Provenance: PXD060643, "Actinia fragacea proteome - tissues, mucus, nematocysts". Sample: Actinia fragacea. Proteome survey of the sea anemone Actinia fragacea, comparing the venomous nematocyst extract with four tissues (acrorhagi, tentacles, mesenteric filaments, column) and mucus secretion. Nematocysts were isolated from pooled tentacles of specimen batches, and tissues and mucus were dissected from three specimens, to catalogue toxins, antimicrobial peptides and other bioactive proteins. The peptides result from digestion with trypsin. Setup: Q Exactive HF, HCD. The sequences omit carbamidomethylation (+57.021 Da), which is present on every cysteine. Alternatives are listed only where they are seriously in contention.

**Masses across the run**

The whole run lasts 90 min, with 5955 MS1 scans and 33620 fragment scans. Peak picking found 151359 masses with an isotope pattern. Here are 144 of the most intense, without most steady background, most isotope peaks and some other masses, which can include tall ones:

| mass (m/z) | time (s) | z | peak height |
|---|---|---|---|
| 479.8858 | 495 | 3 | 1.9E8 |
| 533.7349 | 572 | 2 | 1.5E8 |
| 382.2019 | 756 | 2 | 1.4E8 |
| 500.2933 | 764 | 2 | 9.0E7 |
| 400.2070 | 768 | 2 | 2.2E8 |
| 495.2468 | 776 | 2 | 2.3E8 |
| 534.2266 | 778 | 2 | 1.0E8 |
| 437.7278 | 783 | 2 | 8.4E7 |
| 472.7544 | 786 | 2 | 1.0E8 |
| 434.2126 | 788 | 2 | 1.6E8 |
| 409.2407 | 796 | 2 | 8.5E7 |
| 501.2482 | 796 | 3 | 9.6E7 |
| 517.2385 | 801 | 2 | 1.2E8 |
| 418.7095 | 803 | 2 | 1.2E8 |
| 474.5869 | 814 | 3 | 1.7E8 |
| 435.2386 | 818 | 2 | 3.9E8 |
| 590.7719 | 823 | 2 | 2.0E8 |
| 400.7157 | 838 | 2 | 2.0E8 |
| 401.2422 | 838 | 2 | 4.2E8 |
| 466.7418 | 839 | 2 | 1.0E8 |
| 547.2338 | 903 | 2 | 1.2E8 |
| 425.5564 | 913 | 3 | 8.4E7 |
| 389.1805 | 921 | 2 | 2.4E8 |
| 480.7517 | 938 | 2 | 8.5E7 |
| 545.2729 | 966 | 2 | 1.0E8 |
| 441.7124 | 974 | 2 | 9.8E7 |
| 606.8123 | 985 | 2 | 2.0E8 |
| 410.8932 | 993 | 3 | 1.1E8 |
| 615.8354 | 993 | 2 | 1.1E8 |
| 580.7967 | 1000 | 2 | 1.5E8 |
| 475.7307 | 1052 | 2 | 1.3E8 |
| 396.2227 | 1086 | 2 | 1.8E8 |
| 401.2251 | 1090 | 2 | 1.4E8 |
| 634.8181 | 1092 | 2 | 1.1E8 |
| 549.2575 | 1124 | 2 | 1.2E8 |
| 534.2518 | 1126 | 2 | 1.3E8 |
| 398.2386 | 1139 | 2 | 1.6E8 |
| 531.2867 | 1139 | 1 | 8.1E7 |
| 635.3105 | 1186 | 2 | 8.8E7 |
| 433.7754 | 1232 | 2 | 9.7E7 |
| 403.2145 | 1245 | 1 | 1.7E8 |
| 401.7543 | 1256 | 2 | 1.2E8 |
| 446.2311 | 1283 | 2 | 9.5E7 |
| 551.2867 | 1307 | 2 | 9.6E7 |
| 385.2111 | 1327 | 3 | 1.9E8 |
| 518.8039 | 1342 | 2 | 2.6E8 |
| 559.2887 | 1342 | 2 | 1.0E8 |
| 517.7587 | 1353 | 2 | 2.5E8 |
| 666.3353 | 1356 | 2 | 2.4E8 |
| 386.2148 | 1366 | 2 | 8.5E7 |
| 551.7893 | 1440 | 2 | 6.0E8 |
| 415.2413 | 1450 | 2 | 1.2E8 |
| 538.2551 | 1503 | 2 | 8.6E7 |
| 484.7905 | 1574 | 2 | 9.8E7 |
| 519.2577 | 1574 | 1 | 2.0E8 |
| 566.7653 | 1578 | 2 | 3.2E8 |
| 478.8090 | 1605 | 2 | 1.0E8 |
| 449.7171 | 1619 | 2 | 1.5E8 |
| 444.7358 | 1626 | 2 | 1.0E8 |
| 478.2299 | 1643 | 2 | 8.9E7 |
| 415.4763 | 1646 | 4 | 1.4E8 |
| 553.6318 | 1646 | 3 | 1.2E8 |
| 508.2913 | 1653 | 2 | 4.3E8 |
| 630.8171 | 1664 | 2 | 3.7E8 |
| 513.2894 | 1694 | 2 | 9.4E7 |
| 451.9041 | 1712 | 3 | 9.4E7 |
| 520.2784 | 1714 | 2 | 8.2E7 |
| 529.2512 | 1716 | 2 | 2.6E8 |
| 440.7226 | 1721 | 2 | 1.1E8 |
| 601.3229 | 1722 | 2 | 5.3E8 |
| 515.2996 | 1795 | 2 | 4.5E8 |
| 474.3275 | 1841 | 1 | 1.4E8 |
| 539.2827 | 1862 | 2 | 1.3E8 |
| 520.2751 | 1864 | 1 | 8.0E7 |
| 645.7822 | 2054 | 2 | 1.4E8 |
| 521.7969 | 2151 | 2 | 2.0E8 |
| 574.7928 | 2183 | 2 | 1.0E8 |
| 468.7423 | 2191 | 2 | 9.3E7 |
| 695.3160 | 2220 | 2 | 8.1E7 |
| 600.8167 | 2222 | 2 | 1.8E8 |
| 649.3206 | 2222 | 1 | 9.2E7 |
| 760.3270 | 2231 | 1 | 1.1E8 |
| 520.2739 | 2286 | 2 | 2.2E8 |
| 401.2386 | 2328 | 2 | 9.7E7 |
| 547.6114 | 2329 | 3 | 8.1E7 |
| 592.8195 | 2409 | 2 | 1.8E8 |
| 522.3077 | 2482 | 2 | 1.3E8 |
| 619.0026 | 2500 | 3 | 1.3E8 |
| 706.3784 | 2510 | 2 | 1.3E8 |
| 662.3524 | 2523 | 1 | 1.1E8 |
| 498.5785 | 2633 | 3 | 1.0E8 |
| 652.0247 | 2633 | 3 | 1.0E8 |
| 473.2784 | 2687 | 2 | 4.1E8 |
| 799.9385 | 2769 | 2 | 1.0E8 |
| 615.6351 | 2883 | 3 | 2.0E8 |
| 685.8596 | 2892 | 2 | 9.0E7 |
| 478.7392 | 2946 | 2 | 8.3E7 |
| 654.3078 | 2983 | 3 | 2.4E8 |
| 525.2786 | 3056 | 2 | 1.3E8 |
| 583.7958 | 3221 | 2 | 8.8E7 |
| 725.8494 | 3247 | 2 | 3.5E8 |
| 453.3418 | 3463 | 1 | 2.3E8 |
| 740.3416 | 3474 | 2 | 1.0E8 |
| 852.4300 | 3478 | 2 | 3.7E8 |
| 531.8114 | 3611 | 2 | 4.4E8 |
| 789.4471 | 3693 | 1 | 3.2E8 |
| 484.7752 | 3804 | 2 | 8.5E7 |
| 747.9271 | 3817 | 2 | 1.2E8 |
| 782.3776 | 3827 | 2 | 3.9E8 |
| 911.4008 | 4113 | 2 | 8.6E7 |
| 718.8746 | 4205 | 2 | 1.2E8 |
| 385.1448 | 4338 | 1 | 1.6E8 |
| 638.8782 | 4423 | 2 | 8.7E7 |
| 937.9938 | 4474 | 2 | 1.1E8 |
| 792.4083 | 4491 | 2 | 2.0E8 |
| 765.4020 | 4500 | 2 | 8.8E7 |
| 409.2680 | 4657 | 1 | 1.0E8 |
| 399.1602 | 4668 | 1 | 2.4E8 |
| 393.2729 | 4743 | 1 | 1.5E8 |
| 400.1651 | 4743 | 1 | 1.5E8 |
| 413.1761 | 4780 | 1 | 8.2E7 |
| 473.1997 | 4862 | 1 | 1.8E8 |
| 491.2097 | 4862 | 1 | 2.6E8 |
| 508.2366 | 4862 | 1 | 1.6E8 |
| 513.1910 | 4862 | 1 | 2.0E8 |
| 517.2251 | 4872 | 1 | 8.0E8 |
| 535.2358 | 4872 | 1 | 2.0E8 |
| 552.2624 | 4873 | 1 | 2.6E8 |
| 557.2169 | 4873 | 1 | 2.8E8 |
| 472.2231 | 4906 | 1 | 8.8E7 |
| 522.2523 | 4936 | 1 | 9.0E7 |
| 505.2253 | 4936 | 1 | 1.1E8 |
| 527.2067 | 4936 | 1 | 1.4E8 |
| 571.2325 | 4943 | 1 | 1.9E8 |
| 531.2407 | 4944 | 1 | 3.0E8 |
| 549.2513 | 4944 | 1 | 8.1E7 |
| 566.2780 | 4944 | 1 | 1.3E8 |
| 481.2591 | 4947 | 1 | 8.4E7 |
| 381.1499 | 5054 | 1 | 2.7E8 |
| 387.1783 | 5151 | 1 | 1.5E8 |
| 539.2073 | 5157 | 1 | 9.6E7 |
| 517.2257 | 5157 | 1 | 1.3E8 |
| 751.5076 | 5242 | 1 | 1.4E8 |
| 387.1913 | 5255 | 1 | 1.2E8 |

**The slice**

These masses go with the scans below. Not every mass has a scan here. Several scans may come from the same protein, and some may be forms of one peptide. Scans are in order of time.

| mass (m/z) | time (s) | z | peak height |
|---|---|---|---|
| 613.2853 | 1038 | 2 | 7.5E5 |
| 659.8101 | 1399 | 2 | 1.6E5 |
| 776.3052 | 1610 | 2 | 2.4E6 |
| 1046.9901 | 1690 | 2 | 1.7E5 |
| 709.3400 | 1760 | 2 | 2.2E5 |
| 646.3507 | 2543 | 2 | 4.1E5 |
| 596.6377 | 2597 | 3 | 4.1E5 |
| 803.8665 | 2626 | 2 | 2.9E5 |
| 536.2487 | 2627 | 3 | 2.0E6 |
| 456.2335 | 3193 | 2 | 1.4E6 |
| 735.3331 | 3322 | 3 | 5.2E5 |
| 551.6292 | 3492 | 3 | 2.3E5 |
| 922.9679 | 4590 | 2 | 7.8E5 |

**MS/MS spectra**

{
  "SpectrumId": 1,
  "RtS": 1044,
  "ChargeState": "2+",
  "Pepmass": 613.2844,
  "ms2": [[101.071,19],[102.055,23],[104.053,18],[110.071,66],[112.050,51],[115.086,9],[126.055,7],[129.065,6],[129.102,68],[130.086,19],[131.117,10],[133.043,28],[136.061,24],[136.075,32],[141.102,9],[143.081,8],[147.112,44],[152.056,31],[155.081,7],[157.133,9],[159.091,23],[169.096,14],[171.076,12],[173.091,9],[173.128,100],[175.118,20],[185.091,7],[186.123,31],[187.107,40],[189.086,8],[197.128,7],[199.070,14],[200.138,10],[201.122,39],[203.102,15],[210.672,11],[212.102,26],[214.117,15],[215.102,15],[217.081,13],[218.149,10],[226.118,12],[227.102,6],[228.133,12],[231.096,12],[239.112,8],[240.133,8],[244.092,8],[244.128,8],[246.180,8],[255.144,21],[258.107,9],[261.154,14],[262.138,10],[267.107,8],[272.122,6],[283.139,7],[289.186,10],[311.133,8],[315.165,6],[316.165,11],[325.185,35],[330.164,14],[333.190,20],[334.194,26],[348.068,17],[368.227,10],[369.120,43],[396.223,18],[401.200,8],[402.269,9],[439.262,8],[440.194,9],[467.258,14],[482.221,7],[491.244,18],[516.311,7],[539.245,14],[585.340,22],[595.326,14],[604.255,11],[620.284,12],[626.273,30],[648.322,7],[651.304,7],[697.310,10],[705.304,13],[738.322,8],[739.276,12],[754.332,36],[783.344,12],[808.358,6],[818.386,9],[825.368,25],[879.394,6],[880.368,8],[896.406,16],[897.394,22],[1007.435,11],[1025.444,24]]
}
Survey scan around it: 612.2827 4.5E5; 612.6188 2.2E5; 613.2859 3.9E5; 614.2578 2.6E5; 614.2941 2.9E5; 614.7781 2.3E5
Candidate sequences: {"SIEAAGASGGYDK": "confident, 99%"}
Fragment matches:
m/z 102.055: imm E
m/z 129.102: y(1)-H2O+
m/z 130.086: y(1)-NH3+
m/z 136.075: imm Y
m/z 147.112: y(1)+
m/z 173.128: a(2)+
m/z 201.122: b(2)+
m/z 244.128: y(2)-H2O+
m/z 262.138: y(2)+
m/z 272.122: int EAA
m/z 330.164: b(3)+
m/z 401.200: b(4)+
m/z 440.194: y(10)-NH3++
m/z 482.221: y(4)+
m/z 539.245: y(5)+
m/z 626.273: y(6)+
m/z 697.310: y(7)+
m/z 754.332: y(8)+
m/z 825.368: y(9)+
m/z 896.406: y(10)+
m/z 1007.435: y(11)-H2O+
m/z 1025.444: y(11)+

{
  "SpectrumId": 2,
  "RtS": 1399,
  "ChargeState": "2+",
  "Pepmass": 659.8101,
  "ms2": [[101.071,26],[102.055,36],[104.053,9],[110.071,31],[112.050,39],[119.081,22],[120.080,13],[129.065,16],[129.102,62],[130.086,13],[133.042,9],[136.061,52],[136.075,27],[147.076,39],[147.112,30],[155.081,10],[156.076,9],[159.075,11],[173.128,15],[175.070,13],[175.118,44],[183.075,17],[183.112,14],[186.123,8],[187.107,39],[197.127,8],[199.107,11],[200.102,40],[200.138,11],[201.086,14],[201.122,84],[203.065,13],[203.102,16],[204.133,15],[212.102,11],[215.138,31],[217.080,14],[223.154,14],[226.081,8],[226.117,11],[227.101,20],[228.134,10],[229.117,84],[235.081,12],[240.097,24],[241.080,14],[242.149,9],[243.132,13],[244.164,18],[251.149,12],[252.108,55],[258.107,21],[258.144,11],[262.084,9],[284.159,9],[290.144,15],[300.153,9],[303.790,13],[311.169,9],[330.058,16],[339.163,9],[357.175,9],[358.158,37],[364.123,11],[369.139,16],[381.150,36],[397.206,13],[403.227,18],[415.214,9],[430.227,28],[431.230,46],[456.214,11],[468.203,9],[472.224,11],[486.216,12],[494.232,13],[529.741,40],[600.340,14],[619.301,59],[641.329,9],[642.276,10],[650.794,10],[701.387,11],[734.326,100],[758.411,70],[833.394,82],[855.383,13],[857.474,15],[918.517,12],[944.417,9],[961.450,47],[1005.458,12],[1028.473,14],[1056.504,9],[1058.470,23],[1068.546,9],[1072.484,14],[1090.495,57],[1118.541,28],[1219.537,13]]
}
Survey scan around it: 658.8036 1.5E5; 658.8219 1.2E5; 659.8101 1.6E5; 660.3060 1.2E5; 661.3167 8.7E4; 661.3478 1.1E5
Candidate sequences: {"VEEQVDSEIDR": "confident, 99%"}
Fragment matches:
m/z 101.071: imm Q
m/z 102.055: imm E
m/z 175.118: y(1)+
m/z 201.122: a(2)+
m/z 229.117: b(2)+
m/z 290.144: y(2)+
m/z 339.163: int EQV-H2O
m/z 357.175: int EQV
m/z 358.158: b(3)+
m/z 403.227: y(3)+
m/z 468.203: b(4)-H2O+
m/z 472.224: y(8)-H2O++
m/z 486.216: b(4)+
m/z 619.301: y(5)+
m/z 650.794: parent-H2O++
m/z 734.326: y(6)+
m/z 833.394: y(7)+
m/z 944.417: y(8)-NH3+
m/z 961.450: y(8)+
m/z 1072.484: y(9)-H2O+
m/z 1090.495: y(9)+
m/z 1219.537: y(10)+

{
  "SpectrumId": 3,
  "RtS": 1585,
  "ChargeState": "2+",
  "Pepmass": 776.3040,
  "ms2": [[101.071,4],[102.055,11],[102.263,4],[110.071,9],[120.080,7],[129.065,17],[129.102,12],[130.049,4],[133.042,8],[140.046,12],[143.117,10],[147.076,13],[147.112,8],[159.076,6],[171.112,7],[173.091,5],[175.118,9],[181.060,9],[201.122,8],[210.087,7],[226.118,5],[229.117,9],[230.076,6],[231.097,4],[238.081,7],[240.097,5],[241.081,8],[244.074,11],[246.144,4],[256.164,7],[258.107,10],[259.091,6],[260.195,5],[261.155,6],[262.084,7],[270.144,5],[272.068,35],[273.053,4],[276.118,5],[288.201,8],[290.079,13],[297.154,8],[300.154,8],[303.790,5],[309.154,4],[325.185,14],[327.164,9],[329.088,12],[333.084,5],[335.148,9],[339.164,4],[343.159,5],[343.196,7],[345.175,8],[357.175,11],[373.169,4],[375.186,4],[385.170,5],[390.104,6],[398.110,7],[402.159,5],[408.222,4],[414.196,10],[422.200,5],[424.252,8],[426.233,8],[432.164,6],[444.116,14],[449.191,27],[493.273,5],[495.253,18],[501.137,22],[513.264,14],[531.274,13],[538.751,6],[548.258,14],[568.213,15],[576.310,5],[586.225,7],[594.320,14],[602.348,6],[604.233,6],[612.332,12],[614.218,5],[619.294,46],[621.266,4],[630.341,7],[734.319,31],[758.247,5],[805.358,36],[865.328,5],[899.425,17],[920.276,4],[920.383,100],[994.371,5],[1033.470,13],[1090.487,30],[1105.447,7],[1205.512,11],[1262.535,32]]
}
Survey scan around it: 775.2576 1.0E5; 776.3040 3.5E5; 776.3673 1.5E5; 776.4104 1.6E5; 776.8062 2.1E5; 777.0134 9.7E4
Candidate sequences: {"ECGN[Deamidated]GIDADAVNCR": "probable, 90%"}
Fragment matches:
m/z 102.055: a(1)+
m/z 133.042: imm C(cam)
m/z 143.117: int GI-CO
m/z 171.112: int GI
m/z 175.118: y(1)+
m/z 201.122: int ID-CO
m/z 229.117: int ID
m/z 230.076: int GN[Deamidated]G
m/z 258.107: int ADA
m/z 262.084: a(2)+
m/z 272.068: b(2)-H2O+
m/z 290.079: b(2)+
m/z 300.154: int IDA
m/z 329.088: b(3)-H2O+
m/z 333.084: int CGN[Deamidated]
m/z 335.148: y(2)+
m/z 343.159: int GN[Deamidated]GI
m/z 357.175: int GIDA
m/z 390.104: int CGN[Deamidated]G
m/z 432.164: y(3)-NH3+
m/z 444.116: b(4)-H2O+
m/z 449.191: y(3)+
m/z 501.137: b(5)-H2O+
m/z 548.258: y(4)+
m/z 614.218: b(6)-H2O+
m/z 619.294: y(5)+
m/z 734.319: y(6)+
m/z 805.358: y(7)+
m/z 920.383: y(8)+
m/z 1033.470: y(9)+
m/z 1090.487: y(10)+
m/z 1205.512: y(11)+
m/z 1262.535: y(12)+

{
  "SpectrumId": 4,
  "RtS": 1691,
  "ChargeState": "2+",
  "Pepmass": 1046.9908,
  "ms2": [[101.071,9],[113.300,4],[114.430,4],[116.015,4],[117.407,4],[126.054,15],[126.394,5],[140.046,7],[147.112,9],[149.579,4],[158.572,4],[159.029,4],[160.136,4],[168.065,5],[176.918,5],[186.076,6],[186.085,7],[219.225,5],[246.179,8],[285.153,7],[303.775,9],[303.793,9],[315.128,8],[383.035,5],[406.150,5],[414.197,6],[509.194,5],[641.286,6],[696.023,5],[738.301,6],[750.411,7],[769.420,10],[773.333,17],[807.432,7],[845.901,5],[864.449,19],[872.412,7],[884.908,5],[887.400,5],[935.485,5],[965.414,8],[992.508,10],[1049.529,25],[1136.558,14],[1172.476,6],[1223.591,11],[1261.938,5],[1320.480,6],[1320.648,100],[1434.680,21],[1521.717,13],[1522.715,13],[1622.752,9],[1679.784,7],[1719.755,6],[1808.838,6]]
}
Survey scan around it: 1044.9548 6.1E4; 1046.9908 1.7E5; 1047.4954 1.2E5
Candidate sequences: {"VGQEGSSNPTSGGAGGGGGSFVVK": "confident, 99%"}
Fragment matches:
m/z 101.071: imm Q
m/z 147.112: y(1)+
m/z 186.085: int GGA
m/z 246.179: y(2)+
m/z 285.153: b(3)+
m/z 315.128: int GQE
m/z 414.197: b(4)+
m/z 750.411: y(8)+
m/z 807.432: y(9)+
m/z 864.449: y(10)+
m/z 935.485: y(11)+
m/z 992.508: y(12)+
m/z 1049.529: y(13)+
m/z 1136.558: y(14)+
m/z 1622.752: y(19)+
m/z 1679.784: y(20)+
m/z 1808.838: y(21)+

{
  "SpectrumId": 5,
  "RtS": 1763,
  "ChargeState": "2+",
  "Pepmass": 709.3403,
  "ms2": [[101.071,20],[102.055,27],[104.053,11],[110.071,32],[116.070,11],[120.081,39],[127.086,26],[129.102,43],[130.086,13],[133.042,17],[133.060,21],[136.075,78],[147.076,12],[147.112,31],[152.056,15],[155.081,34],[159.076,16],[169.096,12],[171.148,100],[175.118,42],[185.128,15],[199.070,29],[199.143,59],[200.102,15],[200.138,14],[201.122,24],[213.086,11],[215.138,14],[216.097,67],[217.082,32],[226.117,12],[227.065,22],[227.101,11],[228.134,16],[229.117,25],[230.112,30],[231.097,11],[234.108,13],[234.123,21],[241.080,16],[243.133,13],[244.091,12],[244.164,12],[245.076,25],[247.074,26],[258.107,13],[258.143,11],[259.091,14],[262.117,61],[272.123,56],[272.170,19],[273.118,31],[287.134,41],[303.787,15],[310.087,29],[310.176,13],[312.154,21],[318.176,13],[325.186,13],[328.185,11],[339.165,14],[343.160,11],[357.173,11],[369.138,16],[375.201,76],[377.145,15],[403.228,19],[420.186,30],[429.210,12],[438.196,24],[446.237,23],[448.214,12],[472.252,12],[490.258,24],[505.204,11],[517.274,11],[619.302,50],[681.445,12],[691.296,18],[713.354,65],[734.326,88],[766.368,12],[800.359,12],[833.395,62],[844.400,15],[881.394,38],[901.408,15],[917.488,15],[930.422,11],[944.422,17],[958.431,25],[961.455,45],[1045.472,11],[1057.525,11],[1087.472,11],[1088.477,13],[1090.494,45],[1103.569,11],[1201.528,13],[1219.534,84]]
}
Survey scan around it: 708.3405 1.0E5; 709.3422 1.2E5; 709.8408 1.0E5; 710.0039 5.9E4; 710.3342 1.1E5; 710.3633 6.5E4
Relative to scan 2, the neutral mass is about 99.06 Da heavier. Shared peaks include that scan's y(1)+, y(3)+, y(5)+, y(6)+, y(7)+, y(8)+, y(9)+ and y(10)+. Shifted by that mass: scan 2's b(2)+ to 328.185 (b(3)+ here).
Candidate sequences: {"VVEEQVDSEIDR": "confident, 99%"}
Fragment matches:
m/z 101.071: imm Q
m/z 102.055: imm E
m/z 171.148: a(2)+
m/z 175.118: y(1)+
m/z 199.143: b(2)+
m/z 273.118: y(2)-NH3+
m/z 310.176: b(3)-H2O+
m/z 328.185: b(3)+
m/z 339.165: int EQV-H2O
m/z 343.160: int QVD
m/z 357.173: int EQV
m/z 403.228: y(3)+
m/z 619.302: y(5)+
m/z 734.326: y(6)+
m/z 833.395: y(7)+
m/z 944.422: y(8)-NH3+
m/z 961.455: y(8)+
m/z 1090.494: y(9)+
m/z 1201.528: y(10)-H2O+
m/z 1219.534: y(10)+

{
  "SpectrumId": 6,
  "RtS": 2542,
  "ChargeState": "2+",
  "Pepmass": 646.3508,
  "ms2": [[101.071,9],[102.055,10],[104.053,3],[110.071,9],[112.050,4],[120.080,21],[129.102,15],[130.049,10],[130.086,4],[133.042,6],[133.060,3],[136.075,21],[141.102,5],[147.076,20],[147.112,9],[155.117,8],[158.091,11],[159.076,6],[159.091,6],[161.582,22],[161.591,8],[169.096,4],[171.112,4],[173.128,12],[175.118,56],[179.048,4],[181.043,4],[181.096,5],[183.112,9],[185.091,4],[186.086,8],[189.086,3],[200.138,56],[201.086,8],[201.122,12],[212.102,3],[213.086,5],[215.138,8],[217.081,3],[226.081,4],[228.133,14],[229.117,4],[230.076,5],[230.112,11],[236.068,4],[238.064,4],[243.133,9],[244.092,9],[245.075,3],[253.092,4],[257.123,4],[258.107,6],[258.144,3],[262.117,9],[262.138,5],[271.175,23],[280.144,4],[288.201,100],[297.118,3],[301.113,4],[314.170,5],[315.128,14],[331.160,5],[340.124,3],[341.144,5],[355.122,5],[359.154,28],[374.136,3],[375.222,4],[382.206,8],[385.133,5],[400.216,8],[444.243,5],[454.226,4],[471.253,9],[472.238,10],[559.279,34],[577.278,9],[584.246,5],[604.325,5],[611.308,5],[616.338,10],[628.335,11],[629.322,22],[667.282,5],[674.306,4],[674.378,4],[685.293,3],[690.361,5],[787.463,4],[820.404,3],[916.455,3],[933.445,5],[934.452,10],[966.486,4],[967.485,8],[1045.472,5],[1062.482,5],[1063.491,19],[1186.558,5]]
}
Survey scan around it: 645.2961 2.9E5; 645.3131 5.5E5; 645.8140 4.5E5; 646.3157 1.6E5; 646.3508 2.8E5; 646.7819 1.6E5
Candidate sequences: not identified

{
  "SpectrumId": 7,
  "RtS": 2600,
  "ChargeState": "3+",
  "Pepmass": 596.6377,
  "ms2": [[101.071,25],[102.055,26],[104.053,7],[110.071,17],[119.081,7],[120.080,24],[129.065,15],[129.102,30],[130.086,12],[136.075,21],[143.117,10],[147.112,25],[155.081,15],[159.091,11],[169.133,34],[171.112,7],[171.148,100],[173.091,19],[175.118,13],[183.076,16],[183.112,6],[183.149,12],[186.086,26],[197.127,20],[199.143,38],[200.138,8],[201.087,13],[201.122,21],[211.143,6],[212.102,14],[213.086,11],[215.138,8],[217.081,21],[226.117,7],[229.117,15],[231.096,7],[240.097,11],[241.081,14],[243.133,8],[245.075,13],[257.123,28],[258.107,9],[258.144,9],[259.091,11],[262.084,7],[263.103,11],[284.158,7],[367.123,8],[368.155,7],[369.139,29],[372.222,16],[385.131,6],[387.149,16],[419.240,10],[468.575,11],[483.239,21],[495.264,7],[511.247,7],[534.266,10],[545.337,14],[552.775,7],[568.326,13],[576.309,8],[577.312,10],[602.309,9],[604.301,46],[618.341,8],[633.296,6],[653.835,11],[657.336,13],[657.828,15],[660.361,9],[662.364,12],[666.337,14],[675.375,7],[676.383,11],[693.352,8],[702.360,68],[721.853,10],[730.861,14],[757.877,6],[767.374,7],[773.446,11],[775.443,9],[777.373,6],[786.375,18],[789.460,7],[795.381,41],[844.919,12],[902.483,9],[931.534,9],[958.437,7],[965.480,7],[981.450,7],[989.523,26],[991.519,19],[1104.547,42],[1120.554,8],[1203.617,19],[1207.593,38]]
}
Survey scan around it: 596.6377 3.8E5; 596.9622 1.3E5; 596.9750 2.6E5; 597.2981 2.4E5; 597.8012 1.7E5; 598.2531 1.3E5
Compared with scan 5, this peptide measures about 370.23 Da heavier. The peaks in common include scan 5's b(2)+. Moved by the same mass: that scan's y(1)+ to 545.337 (y(4)+ here), y(3)+ to 773.446 (y(6)+ here), y(5)+ to 989.523 (y(8)+ here), y(6)+ to 1104.547 (y(9)+ here), y(7)+ to 1203.617 (y(10)+ here).
Candidate sequences: {"VVEEQVDSEIDRLEK": "confident, 99%"}
Fragment matches:
m/z 101.071: imm Q
m/z 102.055: imm E
m/z 129.102: y(1)-H2O+
m/z 130.086: y(1)-NH3+
m/z 147.112: y(1)+
m/z 171.148: a(2)+
m/z 199.143: b(2)+
m/z 258.144: y(2)-H2O+
m/z 369.139: int EEQ-H2O
m/z 387.149: int EEQ
m/z 495.264: y(8)++
m/z 545.337: y(4)+
m/z 552.775: y(9)++
m/z 602.309: y(10)++
m/z 657.336: y(11)-H2O++
m/z 657.828: y(11)-NH3++
m/z 660.361: y(5)+
m/z 666.337: y(11)++
m/z 721.853: y(12)-H2O++
m/z 730.861: y(12)++
m/z 773.446: y(6)+
m/z 786.375: y(13)-H2O++
m/z 795.381: y(13)++
m/z 844.919: y(14)++
m/z 902.483: y(7)+
m/z 989.523: y(8)+
m/z 1104.547: y(9)+
m/z 1203.617: y(10)+

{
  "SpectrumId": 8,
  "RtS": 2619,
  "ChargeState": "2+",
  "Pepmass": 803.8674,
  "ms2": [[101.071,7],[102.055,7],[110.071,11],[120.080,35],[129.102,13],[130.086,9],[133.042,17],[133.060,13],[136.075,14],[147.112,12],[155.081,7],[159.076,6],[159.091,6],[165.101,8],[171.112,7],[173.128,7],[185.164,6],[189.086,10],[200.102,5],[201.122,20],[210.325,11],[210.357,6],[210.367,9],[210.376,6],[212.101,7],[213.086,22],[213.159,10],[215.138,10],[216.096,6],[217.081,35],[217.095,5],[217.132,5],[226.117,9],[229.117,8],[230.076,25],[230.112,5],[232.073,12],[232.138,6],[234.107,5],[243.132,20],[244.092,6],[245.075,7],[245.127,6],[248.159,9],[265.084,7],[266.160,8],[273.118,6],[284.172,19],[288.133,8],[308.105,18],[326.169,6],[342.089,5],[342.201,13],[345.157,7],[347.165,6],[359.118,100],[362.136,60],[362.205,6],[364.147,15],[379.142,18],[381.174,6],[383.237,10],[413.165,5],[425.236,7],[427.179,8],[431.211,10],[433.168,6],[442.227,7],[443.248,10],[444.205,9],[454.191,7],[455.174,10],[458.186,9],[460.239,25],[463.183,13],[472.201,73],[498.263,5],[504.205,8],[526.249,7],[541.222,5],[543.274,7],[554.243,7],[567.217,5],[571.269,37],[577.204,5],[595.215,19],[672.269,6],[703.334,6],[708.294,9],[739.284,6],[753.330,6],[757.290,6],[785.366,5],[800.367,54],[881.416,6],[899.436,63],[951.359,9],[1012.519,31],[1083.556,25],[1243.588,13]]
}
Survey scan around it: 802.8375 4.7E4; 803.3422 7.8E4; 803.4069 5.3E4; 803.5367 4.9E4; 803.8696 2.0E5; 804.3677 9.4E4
Candidate sequences: {"SEFCAIVGNMDVHK": "confident, 99%"}
Fragment matches:
m/z 102.055: imm E
m/z 110.071: imm H
m/z 120.080: imm F
m/z 129.102: y(1)-H2O+
m/z 130.086: y(1)-NH3+
m/z 133.042: imm C(cam)
m/z 147.112: y(1)+
m/z 189.086: a(2)+
m/z 217.081: b(2)+
m/z 266.160: y(2)-H2O+
m/z 284.172: y(2)+
m/z 345.157: int CAI
m/z 364.147: b(3)+
m/z 379.142: int FCA
m/z 383.237: y(3)+
m/z 498.263: y(4)+
m/z 567.217: a(5)+
m/z 577.204: b(5)-H2O+
m/z 595.215: b(5)+
m/z 708.294: b(6)+
m/z 800.367: y(7)+
m/z 899.436: y(8)+
m/z 1012.519: y(9)+
m/z 1083.556: y(10)+
m/z 1243.588: y(11)+

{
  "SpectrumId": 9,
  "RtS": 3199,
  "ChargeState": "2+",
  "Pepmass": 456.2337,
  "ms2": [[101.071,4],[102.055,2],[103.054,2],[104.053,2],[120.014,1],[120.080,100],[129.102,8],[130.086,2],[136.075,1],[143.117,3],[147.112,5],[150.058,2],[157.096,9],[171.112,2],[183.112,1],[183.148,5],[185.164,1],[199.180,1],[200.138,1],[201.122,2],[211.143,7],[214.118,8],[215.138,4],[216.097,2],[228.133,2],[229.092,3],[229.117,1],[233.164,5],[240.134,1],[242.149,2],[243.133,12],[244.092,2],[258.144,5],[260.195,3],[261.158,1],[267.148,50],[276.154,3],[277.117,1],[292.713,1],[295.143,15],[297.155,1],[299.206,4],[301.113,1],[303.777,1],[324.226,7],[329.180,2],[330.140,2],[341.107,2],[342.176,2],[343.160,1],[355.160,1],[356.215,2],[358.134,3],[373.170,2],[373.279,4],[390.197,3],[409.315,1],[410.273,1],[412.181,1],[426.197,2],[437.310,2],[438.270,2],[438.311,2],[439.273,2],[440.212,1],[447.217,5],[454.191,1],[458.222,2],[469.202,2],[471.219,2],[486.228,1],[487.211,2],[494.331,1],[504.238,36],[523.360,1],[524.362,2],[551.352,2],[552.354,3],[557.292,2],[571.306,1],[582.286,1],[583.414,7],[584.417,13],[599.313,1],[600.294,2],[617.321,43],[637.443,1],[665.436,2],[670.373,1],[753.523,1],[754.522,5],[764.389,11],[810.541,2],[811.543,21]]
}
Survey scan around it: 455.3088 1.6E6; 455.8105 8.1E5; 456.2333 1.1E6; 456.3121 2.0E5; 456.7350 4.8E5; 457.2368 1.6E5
Candidate sequences: {"FFLGGNEK": "confident, 99%"}
Fragment matches:
m/z 102.055: imm E
m/z 120.080: imm F
m/z 129.102: y(1)-H2O+
m/z 130.086: y(1)-NH3+
m/z 143.117: int LG-CO
m/z 147.112: y(1)+
m/z 171.112: int LG
m/z 216.097: int NE-CO
m/z 228.133: int LGG
m/z 229.092: int GGN
m/z 233.164: int FL-CO
m/z 244.092: int NE
m/z 258.144: y(2)-H2O+
m/z 261.158: int FL
m/z 267.148: a(2)+
m/z 276.154: y(2)+
m/z 295.143: b(2)+
m/z 301.113: int GNE
m/z 342.176: int LGGN
m/z 358.134: int GGNE
m/z 373.170: y(3)-NH3+
m/z 390.197: y(3)+
m/z 447.217: y(4)+
m/z 486.228: y(5)-H2O+
m/z 487.211: y(5)-NH3+
m/z 504.238: y(5)+
m/z 599.313: y(6)-H2O+
m/z 600.294: y(6)-NH3+
m/z 617.321: y(6)+
m/z 764.389: y(7)+

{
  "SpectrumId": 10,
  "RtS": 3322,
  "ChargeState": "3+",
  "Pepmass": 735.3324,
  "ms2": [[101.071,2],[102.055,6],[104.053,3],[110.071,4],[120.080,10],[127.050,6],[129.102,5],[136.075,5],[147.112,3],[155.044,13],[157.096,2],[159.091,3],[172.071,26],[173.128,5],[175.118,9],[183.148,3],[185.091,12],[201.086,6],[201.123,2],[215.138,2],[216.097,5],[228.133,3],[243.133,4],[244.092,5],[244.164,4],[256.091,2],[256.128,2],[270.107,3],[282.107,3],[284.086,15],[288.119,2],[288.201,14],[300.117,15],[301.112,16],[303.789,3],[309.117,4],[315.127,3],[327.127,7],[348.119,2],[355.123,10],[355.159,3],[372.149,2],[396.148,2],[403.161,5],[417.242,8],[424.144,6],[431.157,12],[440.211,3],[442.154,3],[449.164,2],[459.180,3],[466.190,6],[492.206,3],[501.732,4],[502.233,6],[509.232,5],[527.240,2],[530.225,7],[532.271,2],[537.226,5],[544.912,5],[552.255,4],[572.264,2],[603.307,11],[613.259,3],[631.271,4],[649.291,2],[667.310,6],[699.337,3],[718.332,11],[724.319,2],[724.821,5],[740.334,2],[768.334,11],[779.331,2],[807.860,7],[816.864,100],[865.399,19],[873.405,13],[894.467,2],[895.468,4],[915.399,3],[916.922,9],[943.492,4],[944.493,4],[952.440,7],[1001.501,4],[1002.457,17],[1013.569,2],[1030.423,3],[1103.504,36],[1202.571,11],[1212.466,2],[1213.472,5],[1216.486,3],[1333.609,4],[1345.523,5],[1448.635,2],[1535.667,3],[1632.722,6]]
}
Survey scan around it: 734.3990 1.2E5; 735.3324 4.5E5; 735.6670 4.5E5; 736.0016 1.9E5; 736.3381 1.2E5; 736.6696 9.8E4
Candidate sequences: {"GNEASLPSDMVTHFDADEIR": "confident, 99%"}
Fragment matches:
m/z 102.055: imm E
m/z 104.053: imm M
m/z 110.071: imm H
m/z 120.080: imm F
m/z 155.044: b(2)-NH3+
m/z 157.096: int PS-CO
m/z 172.071: b(2)+
m/z 173.128: int SL-CO
m/z 175.118: y(1)+
m/z 185.091: int PS
m/z 201.086: int EA
m/z 201.123: int SL
m/z 215.138: int EI-CO
m/z 216.097: int NE-CO
m/z 243.133: int EI
m/z 244.092: int NE
m/z 270.107: int EAS-H2O
m/z 282.107: int PSD-H2O
m/z 284.086: b(3)-NH3+
m/z 288.119: int EAS
m/z 288.201: y(2)+
m/z 300.117: int PSD
m/z 301.112: b(3)+
m/z 315.127: int NEA
m/z 355.123: b(4)-NH3+
m/z 372.149: b(4)+
m/z 417.242: y(3)+
m/z 431.157: int PSDM
m/z 442.154: b(5)-NH3+
m/z 449.164: int FDAD
m/z 459.180: b(5)+
m/z 501.732: y(8)++
m/z 530.225: int PSDMV
m/z 532.271: y(4)+
m/z 552.255: y(9)++
m/z 572.264: b(6)+
m/z 603.307: y(5)+
m/z 631.271: int PSDMVT
m/z 667.310: y(11)++
m/z 718.332: y(6)+
m/z 724.821: y(12)++
m/z 768.334: y(13)++
m/z 807.860: y(14)-H2O++
m/z 816.864: y(14)++
m/z 865.399: y(7)+
m/z 873.405: y(15)++
m/z 916.922: y(16)++
m/z 952.440: y(17)++
m/z 1002.457: y(8)+
m/z 1103.504: y(9)+
m/z 1202.571: y(10)+
m/z 1333.609: y(11)+
m/z 1448.635: y(12)+
m/z 1535.667: y(13)+
m/z 1632.722: y(14)+

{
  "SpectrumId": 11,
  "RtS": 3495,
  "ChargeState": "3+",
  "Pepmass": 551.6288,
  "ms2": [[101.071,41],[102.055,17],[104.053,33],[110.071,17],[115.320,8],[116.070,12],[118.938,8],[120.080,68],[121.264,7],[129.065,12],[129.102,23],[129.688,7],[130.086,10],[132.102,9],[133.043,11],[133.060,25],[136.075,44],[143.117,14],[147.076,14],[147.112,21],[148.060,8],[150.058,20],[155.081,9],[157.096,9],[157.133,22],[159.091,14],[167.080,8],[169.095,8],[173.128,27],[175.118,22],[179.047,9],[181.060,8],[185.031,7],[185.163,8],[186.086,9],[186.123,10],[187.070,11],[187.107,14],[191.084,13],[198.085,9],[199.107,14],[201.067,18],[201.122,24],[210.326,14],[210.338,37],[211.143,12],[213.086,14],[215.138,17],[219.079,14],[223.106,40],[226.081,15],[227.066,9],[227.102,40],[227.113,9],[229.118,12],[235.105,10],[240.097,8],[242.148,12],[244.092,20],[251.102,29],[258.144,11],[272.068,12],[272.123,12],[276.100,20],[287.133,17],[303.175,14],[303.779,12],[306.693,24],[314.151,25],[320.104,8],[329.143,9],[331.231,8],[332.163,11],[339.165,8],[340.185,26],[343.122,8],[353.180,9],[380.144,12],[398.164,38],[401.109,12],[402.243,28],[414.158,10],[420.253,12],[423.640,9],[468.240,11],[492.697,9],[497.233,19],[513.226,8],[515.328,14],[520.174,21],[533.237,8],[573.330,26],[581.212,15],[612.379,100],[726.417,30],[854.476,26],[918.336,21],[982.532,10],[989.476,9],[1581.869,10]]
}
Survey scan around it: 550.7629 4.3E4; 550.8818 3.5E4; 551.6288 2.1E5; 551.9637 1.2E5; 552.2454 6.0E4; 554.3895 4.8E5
Candidate sequences: {"MSLPELQQNPLVQR": "confident, 99%"}
Fragment matches:
m/z 101.071: imm Q
m/z 102.055: imm E
m/z 104.053: imm M
m/z 175.118: y(1)+
m/z 191.084: a(2)+
m/z 201.067: b(2)-H2O+
m/z 219.079: b(2)+
m/z 303.175: y(2)+
m/z 306.693: y(5)++
m/z 314.151: b(3)-H2O+
m/z 332.163: b(3)+
m/z 340.185: int LPE
m/z 402.243: y(3)+
m/z 468.240: int PELQ
m/z 515.328: y(4)+
m/z 612.379: y(5)+
m/z 726.417: y(6)+
m/z 854.476: y(7)+
m/z 982.532: y(8)+

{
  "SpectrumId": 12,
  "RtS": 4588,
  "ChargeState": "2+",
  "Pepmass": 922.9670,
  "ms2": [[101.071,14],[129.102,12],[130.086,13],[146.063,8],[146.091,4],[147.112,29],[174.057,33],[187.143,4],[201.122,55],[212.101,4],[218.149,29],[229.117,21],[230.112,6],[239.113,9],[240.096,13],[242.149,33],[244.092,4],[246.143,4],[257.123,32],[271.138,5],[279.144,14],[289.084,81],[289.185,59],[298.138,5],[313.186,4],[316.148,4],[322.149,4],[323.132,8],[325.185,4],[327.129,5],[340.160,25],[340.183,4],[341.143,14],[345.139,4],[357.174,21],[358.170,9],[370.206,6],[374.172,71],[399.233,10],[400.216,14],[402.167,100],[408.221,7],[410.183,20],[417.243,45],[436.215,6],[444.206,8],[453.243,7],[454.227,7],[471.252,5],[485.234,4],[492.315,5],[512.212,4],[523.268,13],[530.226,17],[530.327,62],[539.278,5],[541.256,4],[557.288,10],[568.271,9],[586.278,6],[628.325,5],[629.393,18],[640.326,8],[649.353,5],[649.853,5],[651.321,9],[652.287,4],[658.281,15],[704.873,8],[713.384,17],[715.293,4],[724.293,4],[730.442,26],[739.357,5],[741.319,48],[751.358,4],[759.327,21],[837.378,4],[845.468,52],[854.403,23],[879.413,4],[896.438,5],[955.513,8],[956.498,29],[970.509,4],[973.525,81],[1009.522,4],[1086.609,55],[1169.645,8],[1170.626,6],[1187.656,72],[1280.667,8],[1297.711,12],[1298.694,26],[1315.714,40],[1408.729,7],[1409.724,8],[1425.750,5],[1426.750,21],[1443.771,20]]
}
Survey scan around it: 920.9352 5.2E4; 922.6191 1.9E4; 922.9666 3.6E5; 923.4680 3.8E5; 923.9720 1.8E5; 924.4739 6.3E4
Candidate sequences: {"[Acetyl]-MDIQQTIQDTVLQAAK": "probable, 90%"}
Fragment matches:
m/z 101.071: imm Q
m/z 129.102: y(1)-H2O+
m/z 130.086: y(1)-NH3+
m/z 146.063: a(1)+
m/z 147.112: y(1)+
m/z 174.057: b(1)+
m/z 201.122: y(2)-NH3+
m/z 212.101: int QT-H2O
m/z 218.149: y(2)+
m/z 229.117: int DI
m/z 230.112: int QT
m/z 242.149: int IQ
m/z 244.092: int QD
m/z 257.123: int QQ
m/z 271.138: int QAA
m/z 289.084: b(2)+
m/z 289.185: y(3)+
m/z 298.138: int DTV-H2O
m/z 313.186: int LQA
m/z 316.148: int DTV
m/z 327.129: int QDT-H2O
m/z 340.160: int QQT-H2O
m/z 345.139: int QDT
m/z 357.174: int DIQ
m/z 358.170: int QQT
m/z 370.206: int IQQ
m/z 374.172: a(3)+
m/z 399.233: y(4)-H2O+
m/z 400.216: y(4)-NH3+
m/z 402.167: b(3)+
m/z 417.243: y(4)+
m/z 444.206: int QDTV
m/z 471.252: int IQQT
m/z 485.234: int DIQQ
m/z 512.212: b(4)-H2O+
m/z 530.226: b(4)+
m/z 530.327: y(5)+
m/z 629.393: y(6)+
m/z 649.353: y(12)-H2O++
m/z 649.853: y(12)-NH3++
m/z 658.281: b(5)+
m/z 713.384: y(13)-H2O++
m/z 730.442: y(7)+
m/z 741.319: b(6)-H2O+
m/z 759.327: b(6)+
m/z 845.468: y(8)+
m/z 854.403: b(7)-H2O+
m/z 955.513: y(9)-H2O+
m/z 956.498: y(9)-NH3+
m/z 973.525: y(9)+
m/z 1086.609: y(10)+
m/z 1169.645: y(11)-H2O+
m/z 1170.626: y(11)-NH3+
m/z 1187.656: y(11)+
m/z 1297.711: y(12)-H2O+
m/z 1298.694: y(12)-NH3+
m/z 1315.714: y(12)+
m/z 1425.750: y(13)-H2O+
m/z 1426.750: y(13)-NH3+
m/z 1443.771: y(13)+

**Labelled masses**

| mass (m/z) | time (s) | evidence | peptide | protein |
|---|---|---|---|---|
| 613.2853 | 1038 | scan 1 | SIEAAGASGGYDK | Uncharacterized protein LOC116295397 (A0A6P8HUT3) |
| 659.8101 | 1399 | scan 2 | VEEQVDSEIDR | Thioredoxin domain-containing protein 9 (A0A6P8ISI7) |
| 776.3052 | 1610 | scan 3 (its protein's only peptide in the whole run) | ECGN[Deamidated]GIDADAVNCR | Uncharacterized protein LOC116307697 (A0A6P8J2R6) (rests on one peptide) |
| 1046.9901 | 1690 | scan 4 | VGQEGSSNPTSGGAGGGGGSFVVK | Uncharacterized protein LOC116295397 (A0A6P8HUT3) |
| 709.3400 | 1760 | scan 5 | VVEEQVDSEIDR | Thioredoxin domain-containing protein 9 (A0A6P8ISI7) |
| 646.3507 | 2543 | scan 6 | no label | - |
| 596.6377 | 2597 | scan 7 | VVEEQVDSEIDRLEK | Thioredoxin domain-containing protein 9 (A0A6P8ISI7) |
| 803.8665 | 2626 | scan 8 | SEFCAIVGNMDVHK | Calcineurin subunit B type 1 (A0A6P8HR40) |
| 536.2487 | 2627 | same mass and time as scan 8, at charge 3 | SEFCAIVGNMDVHK | Calcineurin subunit B type 1 (A0A6P8HR40) |
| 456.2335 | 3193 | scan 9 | FFLGGNEK | Uncharacterized protein LOC116295397 (A0A6P8HUT3) |
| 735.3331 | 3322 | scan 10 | GNEASLPSDMVTHFDADEIR | Calcineurin subunit B type 1 (A0A6P8HR40) |
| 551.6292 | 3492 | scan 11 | MSLPELQQNPLVQR | Calcineurin subunit B type 1 (A0A6P8HR40) |
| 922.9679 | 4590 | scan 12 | [Acetyl]-MDIQQTIQDTVLQAAK | Thioredoxin domain-containing protein 9 (A0A6P8ISI7) |

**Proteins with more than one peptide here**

- Scans 1, 4 and 9: 3 peptides of Uncharacterized protein LOC116295397 (LOC116295397, A0A6P8HUT3, Actinia tenebrosa). These scans cover residues 20-27, 299-311 and 342-365 of its 538 residues.
- Scans 2, 5, 7 and 12: 4 peptides of Thioredoxin domain-containing protein 9 (LOC116304353, A0A6P8ISI7, Actinia tenebrosa). These scans cover residues 1-31 of its 219 residues.
- Scans 8, 10 and 11: 3 peptides of Calcineurin subunit B type 1 (LOC116295216, A0A6P8HR40, Actinia tenebrosa). These scans cover residues 2-21, 44-57 and 151-164 of its 170 residues.